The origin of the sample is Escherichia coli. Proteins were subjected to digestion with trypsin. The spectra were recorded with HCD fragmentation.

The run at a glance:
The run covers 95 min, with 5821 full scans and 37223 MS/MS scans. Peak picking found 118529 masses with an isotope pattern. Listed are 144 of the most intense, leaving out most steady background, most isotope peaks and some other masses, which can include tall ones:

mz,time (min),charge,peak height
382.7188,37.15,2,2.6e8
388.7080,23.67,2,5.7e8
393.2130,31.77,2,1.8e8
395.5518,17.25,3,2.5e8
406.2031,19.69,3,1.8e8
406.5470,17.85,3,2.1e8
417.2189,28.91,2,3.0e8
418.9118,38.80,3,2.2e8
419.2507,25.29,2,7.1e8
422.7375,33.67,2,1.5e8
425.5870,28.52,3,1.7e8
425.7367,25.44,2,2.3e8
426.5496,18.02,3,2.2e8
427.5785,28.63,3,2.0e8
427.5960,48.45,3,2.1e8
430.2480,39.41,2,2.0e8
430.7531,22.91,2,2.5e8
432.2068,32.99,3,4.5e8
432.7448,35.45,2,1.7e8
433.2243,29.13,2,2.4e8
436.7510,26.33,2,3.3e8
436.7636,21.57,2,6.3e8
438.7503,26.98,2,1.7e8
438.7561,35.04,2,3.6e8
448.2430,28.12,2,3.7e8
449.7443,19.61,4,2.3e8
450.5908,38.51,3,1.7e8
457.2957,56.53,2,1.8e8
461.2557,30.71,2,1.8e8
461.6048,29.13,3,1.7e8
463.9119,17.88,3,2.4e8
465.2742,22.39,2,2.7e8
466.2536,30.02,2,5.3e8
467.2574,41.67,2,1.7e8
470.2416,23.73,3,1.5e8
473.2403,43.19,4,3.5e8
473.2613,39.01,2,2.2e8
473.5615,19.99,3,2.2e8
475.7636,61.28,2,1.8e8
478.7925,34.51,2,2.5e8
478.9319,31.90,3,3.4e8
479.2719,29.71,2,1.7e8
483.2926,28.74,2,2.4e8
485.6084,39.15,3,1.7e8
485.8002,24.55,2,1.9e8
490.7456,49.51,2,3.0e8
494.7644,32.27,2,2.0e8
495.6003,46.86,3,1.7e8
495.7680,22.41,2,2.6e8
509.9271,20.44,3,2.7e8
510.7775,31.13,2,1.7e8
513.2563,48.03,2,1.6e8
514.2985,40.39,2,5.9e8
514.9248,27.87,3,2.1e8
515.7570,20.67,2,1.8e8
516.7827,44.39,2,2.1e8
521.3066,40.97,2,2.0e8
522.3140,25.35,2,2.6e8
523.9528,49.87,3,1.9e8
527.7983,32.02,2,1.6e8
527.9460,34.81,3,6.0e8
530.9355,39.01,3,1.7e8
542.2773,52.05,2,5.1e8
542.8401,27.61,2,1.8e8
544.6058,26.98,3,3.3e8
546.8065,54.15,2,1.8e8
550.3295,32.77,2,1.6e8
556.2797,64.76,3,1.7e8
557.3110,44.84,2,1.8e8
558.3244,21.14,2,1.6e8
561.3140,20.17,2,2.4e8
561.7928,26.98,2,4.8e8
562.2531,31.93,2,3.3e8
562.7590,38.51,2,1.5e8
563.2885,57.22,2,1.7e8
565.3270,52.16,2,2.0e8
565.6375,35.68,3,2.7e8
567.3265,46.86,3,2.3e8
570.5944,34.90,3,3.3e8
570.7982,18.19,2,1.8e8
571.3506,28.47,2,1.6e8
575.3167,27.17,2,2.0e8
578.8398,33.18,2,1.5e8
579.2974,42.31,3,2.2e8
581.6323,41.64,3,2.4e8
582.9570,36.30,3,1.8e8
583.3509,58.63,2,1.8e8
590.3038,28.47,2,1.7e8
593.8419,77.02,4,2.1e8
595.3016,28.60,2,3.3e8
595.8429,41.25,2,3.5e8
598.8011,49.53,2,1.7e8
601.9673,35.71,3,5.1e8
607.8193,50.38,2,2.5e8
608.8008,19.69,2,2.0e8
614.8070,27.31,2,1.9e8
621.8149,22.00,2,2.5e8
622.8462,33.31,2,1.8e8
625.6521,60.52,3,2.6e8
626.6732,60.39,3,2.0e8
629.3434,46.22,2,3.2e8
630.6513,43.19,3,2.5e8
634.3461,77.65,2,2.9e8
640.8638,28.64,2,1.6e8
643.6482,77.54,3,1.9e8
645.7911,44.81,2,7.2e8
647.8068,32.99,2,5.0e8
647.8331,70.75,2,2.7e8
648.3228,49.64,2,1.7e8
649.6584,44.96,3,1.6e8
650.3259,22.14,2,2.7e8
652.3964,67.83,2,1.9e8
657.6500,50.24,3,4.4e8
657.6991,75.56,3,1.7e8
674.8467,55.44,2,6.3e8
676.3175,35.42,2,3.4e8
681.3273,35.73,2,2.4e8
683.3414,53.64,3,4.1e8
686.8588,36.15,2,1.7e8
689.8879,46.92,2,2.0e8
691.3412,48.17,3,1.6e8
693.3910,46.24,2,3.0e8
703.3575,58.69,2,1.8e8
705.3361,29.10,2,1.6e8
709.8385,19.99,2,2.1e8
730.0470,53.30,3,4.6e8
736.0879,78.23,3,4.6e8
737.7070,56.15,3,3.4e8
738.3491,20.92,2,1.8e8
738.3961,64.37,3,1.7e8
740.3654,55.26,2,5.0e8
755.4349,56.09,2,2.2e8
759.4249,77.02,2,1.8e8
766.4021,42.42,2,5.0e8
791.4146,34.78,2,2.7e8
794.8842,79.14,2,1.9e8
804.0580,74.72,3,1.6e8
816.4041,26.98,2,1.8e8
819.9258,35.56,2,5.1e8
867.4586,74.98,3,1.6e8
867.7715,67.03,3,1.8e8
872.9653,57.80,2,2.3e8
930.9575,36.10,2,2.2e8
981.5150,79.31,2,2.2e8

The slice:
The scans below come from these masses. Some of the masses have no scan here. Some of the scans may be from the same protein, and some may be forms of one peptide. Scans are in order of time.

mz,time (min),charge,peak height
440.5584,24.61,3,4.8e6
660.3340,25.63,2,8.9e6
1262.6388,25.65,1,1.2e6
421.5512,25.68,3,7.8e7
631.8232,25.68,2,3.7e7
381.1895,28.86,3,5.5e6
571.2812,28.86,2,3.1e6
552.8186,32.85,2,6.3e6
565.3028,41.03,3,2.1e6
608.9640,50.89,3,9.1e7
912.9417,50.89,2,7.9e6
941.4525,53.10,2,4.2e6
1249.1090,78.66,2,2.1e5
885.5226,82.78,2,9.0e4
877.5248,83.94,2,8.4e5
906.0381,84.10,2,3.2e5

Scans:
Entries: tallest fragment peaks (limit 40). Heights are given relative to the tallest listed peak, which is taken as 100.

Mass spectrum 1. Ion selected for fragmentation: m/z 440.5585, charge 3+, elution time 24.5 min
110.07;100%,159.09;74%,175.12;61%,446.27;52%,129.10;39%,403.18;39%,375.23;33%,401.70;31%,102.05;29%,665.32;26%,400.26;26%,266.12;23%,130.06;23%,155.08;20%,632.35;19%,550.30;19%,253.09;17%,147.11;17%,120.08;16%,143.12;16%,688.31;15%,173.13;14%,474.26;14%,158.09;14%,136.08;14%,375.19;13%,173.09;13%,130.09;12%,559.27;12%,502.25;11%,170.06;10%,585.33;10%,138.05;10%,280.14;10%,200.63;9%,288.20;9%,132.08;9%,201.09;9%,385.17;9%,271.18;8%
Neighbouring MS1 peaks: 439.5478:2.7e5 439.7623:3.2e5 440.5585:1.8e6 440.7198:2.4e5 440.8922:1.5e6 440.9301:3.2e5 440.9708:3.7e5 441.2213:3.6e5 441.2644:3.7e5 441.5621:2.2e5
Explained peaks: y1+ +R at 175.12, y2+ +L at 288.20, y3+ +S at 375.23, y4+ +A at 446.27, y5+ +W at 632.35, b2+ +(cam)-AH at 266.12, b3+ +H at 403.18, b4+ +V at 502.25, b5+ +G at 559.27, b5++ at 280.14, b6+ +E at 688.31, y1-NH3+ at 158.09, y2-NH3+ at 271.18, b3-H2O+ at 385.17, a3+ at 375.19, a4+ at 474.26, E immonium at 102.05, H immonium at 110.07, W immonium at 159.09
Peptide candidates: {"(cam)-AHHVGEWASLR": "70%", "AH(cam)HVGEWASLR": "5%", "other": "25%"}
The fragments leave the site open.

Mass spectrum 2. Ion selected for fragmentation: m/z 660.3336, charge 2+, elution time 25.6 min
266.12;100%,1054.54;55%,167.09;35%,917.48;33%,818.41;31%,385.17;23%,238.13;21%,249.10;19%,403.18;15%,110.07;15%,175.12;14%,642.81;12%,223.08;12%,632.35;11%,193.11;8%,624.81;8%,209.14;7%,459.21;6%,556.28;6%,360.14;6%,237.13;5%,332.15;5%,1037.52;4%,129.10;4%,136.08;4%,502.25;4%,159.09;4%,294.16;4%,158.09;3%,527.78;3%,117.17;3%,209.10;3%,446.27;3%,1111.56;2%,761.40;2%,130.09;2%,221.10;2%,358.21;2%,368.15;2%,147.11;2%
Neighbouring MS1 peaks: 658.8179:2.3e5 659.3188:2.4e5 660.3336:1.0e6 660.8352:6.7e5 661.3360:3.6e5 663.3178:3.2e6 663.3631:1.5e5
Explained peaks: y1+ +R at 175.12, y4+ +ASL at 446.27, y5+ +W at 632.35, y6+ +E at 761.40, y7+ +G at 818.41, y8+ +V at 917.48, y9+ +H at 1054.54, y9++ at 527.78, y10++ +H(cam) at 624.81, b2+ +AH(cam) at 266.12, b3+ +H at 403.18, b4+ +V at 502.25, y1-NH3+ at 158.09, y3-NH3+ at 358.21, y9-NH3+ at 1037.52, b3-H2O+ at 385.17, a2+ at 238.13, HV-CO internal at 209.14, HV internal at 237.13, HVG internal at 294.16, H(cam)H internal at 332.15, H immonium at 110.07, W immonium at 159.09
Peptide candidates: {"AH(cam)HVGEWASLR": "70%", "other": "30%"}

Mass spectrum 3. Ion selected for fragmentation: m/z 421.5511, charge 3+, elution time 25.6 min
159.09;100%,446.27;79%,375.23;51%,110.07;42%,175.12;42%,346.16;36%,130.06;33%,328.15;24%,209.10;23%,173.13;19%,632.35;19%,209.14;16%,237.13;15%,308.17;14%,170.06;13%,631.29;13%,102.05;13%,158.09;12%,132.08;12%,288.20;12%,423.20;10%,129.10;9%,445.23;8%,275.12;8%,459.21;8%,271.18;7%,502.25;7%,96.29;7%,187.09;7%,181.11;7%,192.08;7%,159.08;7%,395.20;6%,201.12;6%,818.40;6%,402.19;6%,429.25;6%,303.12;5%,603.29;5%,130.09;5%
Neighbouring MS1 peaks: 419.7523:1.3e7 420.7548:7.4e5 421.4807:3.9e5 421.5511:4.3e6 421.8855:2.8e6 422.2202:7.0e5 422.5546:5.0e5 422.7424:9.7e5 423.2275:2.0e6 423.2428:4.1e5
Explained peaks: y1+ +R at 175.12, y2+ +L at 288.20, y3+ +S at 375.23, y4+ +A at 446.27, y5+ +W at 632.35, b2+ +AH at 209.10, b3+ +H at 346.16, b4+ +V at 445.23, b5+ +G at 502.25, b6+ +E at 631.29, y1-NH3+ at 158.09, y2-NH3+ at 271.18, y4-NH3+ at 429.25, y5-NH3++ at 308.17, b3-H2O+ at 328.15, a2+ at 181.11, a6+ at 603.29, AS internal at 159.08, SL-CO internal at 173.13, SL internal at 201.12, HV-CO internal at 209.14, HV internal at 237.13, HH internal at 275.12, HVGE internal at 423.20, E immonium at 102.05, H immonium at 110.07, W immonium at 159.09
Peptide candidates: {"AHHVGEWASLR": "99%"}

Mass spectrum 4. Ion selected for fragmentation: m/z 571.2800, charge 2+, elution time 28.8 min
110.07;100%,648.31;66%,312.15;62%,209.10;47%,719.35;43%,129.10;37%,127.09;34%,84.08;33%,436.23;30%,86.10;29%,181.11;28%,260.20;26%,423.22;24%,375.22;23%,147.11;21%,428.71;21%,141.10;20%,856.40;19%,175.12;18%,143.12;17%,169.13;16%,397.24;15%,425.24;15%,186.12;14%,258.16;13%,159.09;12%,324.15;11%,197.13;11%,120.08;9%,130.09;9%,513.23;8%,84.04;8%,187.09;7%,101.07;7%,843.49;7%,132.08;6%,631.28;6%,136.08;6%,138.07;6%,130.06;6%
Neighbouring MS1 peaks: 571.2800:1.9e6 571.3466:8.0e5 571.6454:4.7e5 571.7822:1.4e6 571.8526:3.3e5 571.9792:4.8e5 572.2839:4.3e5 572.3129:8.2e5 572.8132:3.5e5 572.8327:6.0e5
Explained peaks: y1+ +R at 175.12, y3+ +NF at 436.23, y5+ +PD at 648.31, y6+ +A at 719.35, y7+ +H at 856.40, y7++ at 428.71, b3+ +VWH at 423.22, y5-NH3+ at 631.28, y8-NH3++ at 513.23, a2+ at 258.16, HA-CO internal at 181.11, HA internal at 209.10, WH internal at 324.15, H immonium at 110.07, F immonium at 120.08, W immonium at 159.09
Peptide candidates: {"VWHAPDNFR": "99%"}

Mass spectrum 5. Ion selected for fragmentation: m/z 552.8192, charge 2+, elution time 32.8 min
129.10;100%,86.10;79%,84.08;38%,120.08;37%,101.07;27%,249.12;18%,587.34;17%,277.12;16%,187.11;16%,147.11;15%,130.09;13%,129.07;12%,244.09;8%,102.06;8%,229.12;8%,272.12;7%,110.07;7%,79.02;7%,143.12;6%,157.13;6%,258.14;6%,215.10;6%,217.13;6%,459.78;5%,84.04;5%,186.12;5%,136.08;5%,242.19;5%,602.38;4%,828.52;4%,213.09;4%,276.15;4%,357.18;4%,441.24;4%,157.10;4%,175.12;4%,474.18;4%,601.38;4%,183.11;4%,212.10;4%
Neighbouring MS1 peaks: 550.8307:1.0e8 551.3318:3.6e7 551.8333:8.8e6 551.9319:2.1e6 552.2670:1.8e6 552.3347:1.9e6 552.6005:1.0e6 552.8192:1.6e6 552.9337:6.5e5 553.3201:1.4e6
Explained peaks: y1+ +K at 147.11, y2+ +E at 276.15, y5+ +PTL at 587.34, y7+ +LK at 828.52, b2+ +FE at 277.12, y1-H2O+ at 129.10, y1-NH3+ at 130.09, y2-H2O+ at 258.14, a2+ at 249.12, PTLE internal at 441.24, E-H2O immonium at 84.04, K-NH3 immonium at 84.08, L/I immonium at 86.10, E immonium at 102.06, F immonium at 120.08
Peptide candidates: {"FELKPTLEK": "99%"}

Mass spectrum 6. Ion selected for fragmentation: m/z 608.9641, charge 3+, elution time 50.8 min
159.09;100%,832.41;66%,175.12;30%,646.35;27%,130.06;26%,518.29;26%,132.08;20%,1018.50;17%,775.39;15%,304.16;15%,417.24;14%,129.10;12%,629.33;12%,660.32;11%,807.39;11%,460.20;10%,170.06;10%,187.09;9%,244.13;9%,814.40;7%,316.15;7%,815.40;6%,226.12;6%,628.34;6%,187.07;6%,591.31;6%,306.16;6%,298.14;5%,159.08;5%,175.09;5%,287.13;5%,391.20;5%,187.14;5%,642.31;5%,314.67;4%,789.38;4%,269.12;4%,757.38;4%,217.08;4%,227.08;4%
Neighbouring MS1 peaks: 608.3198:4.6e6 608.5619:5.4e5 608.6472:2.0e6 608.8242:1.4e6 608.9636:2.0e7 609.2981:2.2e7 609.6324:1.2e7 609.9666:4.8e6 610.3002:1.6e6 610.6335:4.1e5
Explained peaks: y1+ +R at 175.12, y2+ +E at 304.16, y3+ +I at 417.24, y4+ +T at 518.29, y5+ +Q at 646.35, y6+ +E at 775.39, y7+ +G at 832.41, y8+ +W at 1018.50, b2+ +TD at 217.08, b4+ +KD at 460.20, b6+ +SL at 660.32, b7+ +F at 807.39, y2-NH3+ at 287.13, y5-H2O+ at 628.34, y5-NH3+ at 629.33, y5-H2O++ at 314.67, y6-H2O+ at 757.38, y7-H2O+ at 814.40, b6-H2O+ at 642.31, b7-H2O+ at 789.38, GE-CO internal at 159.08, GE internal at 187.07, DK internal at 244.13, DSL-H2O internal at 298.14, DSL internal at 316.15, W immonium at 159.09
Peptide candidates: {"TDKDSLFWGEQTIER": "99%"}

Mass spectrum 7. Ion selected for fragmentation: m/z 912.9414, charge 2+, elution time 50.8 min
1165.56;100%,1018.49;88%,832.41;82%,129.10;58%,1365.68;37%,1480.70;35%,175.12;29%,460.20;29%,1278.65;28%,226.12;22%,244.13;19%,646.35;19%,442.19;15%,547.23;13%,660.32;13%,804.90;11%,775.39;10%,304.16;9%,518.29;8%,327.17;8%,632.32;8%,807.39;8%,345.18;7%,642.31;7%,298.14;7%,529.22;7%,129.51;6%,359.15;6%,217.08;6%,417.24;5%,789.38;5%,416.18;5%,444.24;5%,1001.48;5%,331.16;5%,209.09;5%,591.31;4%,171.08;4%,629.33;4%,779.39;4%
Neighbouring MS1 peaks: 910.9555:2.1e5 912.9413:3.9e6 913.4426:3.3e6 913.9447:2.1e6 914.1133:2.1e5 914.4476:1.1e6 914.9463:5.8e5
The same neutral mass as scan 6, in a different charge state and at about the same time. Recurring here: that scan's y1+, y2+, y3+, y4+, y5+, y6+, y7+ and y8+.
Explained peaks: y1+ +R at 175.12, y2+ +E at 304.16, y3+ +I at 417.24, y4+ +T at 518.29, y5+ +Q at 646.35, y6+ +E at 775.39, y7+ +G at 832.41, y8+ +W at 1018.49, y9+ +F at 1165.56, y10+ +L at 1278.65, y11+ +S at 1365.68, y12+ +D at 1480.70, y13++ +K at 804.90, b2+ +TD at 217.08, b3+ +K at 345.18, b4+ +D at 460.20, b5+ +S at 547.23, b6+ +L at 660.32, b7+ +F at 807.39, y5-NH3+ at 629.33, y8-NH3+ at 1001.48, b3-H2O+ at 327.17, b4-H2O+ at 442.19, b5-H2O+ at 529.22, b6-H2O+ at 642.31, b7-H2O+ at 789.38, a6+ at 632.32, a7+ at 779.39, DK internal at 244.13, KDS internal at 331.16, DKD internal at 359.15, GEQT internal at 416.18, KDSL internal at 444.24
Peptide candidates: {"TDKDSLFWGEQTIER": "99%"}

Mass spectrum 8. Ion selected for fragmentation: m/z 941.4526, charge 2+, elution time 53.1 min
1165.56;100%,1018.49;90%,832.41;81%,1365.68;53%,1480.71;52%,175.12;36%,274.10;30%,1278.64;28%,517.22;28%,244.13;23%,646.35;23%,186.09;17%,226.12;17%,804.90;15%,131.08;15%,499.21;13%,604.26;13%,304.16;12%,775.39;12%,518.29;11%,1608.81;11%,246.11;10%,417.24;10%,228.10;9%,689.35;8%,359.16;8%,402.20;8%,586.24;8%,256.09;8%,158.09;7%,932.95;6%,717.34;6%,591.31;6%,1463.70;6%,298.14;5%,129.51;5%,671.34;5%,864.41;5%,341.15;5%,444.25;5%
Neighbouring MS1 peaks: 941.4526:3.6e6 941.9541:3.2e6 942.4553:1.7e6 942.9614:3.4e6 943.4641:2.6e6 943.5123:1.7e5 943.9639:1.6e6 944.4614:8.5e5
Against scan 6, the neutral mass is about 57.02 Da heavier. Recurring here: scan 6's y1+, y2+, y3+, y4+, y5+, y6+, y7+ and y8+. Moved by the same mass: that scan's b2+ to 274.10, b4+ to 517.22, b6+ to 717.34, b7+ to 864.41.
Explained peaks: y1+ +R at 175.12, y2+ +E at 304.16, y3+ +I at 417.24, y4+ +T at 518.29, y5+ +Q at 646.35, y6+ +E at 775.39, y7+ +G at 832.41, y8+ +W at 1018.49, y9+ +F at 1165.56, y10+ +L at 1278.64, y11+ +S at 1365.68, y12+ +D at 1480.71, y13+ +K at 1608.81, y13++ at 804.90, b2+ +(cam)-TD at 274.10, b3+ +K at 402.20, b4+ +D at 517.22, b5+ +S at 604.26, b6+ +L at 717.34, b7+ +F at 864.41, y1-NH3+ at 158.09, b2-H2O+ at 256.09, b4-H2O+ at 499.21, b5-H2O+ at 586.24, a1+ at 131.08, a2+ at 246.11, a6+ at 689.35, prec-NH3++ at 932.95, DK internal at 244.13, DKD internal at 359.16, KDSL internal at 444.25
Peptide candidates: {"(cam)-TDKDSLFWGEQTIER": "75%", "other": "25%"}

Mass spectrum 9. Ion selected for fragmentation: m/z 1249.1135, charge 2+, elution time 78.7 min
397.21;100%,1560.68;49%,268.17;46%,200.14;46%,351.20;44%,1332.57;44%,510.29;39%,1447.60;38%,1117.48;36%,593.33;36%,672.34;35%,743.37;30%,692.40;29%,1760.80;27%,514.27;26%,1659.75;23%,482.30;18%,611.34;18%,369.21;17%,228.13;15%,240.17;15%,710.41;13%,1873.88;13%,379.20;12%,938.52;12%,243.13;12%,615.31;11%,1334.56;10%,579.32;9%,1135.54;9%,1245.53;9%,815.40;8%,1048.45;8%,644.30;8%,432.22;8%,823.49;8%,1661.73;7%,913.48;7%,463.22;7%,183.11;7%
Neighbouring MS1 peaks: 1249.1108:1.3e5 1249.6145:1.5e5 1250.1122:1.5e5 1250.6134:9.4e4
Explained peaks: y4+ at 432.22, y6+ +PD at 644.30
Peptide candidates: {"VIITEGAFEGFQAIFTEPDGEAR": "60%", "other": "40%"}

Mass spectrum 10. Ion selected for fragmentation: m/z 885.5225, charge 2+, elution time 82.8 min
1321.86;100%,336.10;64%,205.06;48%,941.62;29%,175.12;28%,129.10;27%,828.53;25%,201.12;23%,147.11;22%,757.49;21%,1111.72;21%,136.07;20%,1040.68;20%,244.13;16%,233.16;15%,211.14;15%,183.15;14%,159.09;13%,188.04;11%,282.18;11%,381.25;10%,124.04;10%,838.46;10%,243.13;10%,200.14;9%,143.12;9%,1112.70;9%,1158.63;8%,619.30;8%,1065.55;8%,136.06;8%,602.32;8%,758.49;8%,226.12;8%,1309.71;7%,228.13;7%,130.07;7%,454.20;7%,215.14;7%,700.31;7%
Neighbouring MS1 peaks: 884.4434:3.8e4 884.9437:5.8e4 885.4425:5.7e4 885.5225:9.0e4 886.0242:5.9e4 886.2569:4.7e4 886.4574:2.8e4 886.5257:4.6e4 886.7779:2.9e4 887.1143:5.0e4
Explained peaks: y1+ +R at 175.12, y7+ at 757.49, y8+ +A at 828.53, y9+ +L at 941.62, y10+ +V at 1040.68, y11+ +A at 1111.72, y13+ +PL at 1321.86, b2+ +GM(ox) at 205.06, b3+ +M at 336.10, LP-CO internal at 183.15, TV internal at 201.12, LP internal at 211.14, LT internal at 215.14, PLA internal at 282.18, PLAV internal at 381.25
Peptide candidates: {"GM(ox)MLPLAVLAGLTVLVR": "98%"}

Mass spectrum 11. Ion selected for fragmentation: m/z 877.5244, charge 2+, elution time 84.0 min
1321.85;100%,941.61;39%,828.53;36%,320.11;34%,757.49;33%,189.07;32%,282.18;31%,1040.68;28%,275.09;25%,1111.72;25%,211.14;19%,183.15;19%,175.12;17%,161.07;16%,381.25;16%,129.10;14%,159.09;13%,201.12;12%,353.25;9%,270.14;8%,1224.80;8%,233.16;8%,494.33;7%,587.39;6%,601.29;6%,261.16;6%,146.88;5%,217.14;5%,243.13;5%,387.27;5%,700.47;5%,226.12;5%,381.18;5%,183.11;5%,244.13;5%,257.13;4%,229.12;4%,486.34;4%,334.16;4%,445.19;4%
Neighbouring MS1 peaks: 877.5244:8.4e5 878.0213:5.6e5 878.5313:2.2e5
Against scan 10, the neutral mass is about 16.00 Da lighter. Shared peaks include that scan's y1+, y7+, y8+, y9+, y10+, y11+ and y13+. Moved by the same mass: that scan's b2+ to 189.07, b3+ to 320.11.
Explained peaks: y1+ +R at 175.12, y3+ +LV at 387.27, y4+ +V at 486.34, y5+ +T at 587.39, y6+ +L at 700.47, y7+ +G at 757.49, y8+ +A at 828.53, y9+ +L at 941.61, y10+ +V at 1040.68, y11+ +A at 1111.72, y12+ +L at 1224.80, y13+ +P at 1321.85, b2+ +GM at 189.07, b3+ +M at 320.11, a2+ at 161.07, TV-H2O internal at 183.11, LP-CO internal at 183.15, TV internal at 201.12, LP internal at 211.14, PLA internal at 282.18, PLAV internal at 381.25, PLAVL internal at 494.33
Peptide candidates: {"GMMLPLAVLAGLTVLVR": "99%"}

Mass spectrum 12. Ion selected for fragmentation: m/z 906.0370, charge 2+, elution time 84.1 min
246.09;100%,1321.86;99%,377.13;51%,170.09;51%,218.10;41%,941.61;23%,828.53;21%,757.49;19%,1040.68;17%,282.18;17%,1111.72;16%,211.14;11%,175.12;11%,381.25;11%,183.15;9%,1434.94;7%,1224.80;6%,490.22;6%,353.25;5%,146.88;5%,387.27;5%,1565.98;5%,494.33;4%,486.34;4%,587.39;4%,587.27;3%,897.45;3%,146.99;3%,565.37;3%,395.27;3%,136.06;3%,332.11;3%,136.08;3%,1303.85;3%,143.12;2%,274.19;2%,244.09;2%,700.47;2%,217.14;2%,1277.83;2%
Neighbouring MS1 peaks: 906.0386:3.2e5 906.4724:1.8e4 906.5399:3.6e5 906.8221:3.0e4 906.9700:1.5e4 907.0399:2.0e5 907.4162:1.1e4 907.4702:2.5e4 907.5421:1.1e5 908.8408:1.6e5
Relative to scan 11, the neutral mass is about 57.03 Da heavier. Shared peaks include scan 11's y6+, y7+, y8+, y9+, y10+, y11+, y12+ and y13+. Shifted by that mass: that scan's b2+ to 246.09, b3+ to 377.13.
Explained peaks: y1+ +R at 175.12, y2+ +V at 274.19, y3+ +L at 387.27, y4+ +V at 486.34, y5+ +T at 587.39, y6+ +L at 700.47, y7+ +G at 757.49, y8+ +A at 828.53, y9+ +L at 941.61, y10+ +V at 1040.68, y11+ +A at 1111.72, y12+ +L at 1224.80, y13+ +P at 1321.86, y14+ +L at 1434.94, y15+ +M at 1565.98, b2+ +(cam)-GM at 246.09, b3+ +M at 377.13, b4+ +L at 490.22, b5+ +P at 587.27, y13-H2O+ at 1303.85, a2+ at 218.10, LP-CO internal at 183.15, LP internal at 211.14, PLA internal at 282.18, PLAV internal at 381.25, LPLA internal at 395.27, PLAVL internal at 494.33, PLAVLA internal at 565.37
Peptide candidates: {"(cam)-GMMLPLAVLAGLTVLVR": "70%", "other": "30%"}

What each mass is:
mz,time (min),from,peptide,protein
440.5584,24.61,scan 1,(cam)-AHHVGEWASLR (uncertain),"yccJ, if the peptide is right"
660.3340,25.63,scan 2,AH(cam)HVGEWASLR (uncertain),"yccJ, if the peptide is right"
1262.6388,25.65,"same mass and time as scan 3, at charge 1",AHHVGEWASLR,yccJ
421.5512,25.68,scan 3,AHHVGEWASLR,yccJ
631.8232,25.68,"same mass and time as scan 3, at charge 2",AHHVGEWASLR,yccJ
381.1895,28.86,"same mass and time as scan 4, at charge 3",VWHAPDNFR,ytfB
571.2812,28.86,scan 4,VWHAPDNFR,ytfB
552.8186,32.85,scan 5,FELKPTLEK,ytfB
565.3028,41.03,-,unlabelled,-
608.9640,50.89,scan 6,TDKDSLFWGEQTIER,yccJ
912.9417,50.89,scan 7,TDKDSLFWGEQTIER,yccJ
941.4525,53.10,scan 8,(cam)-TDKDSLFWGEQTIER (uncertain),"yccJ, if the peptide is right"
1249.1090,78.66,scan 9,VIITEGAFEGFQAIFTEPDGEAR (uncertain),"rfaH, if the peptide is right"
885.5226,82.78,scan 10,GM(ox)MLPLAVLAGLTVLVR,hybA
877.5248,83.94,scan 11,GMMLPLAVLAGLTVLVR,hybA
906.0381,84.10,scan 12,(cam)-GMMLPLAVLAGLTVLVR (uncertain),"hybA, if the peptide is right"

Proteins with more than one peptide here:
- Scans 3, 6 and 7: 2 peptides of Uncharacterized protein YccJ (yccJ, P0AB16). These scans cover residues 8-18 and 58-72 of its 75 residues. Scans 1, 2 and 8 may belong here too.
- Scans 4 and 5: 2 peptides of Cell division protein YtfB (ytfB, P39310). These scans cover residues 5-22 of its 212 residues.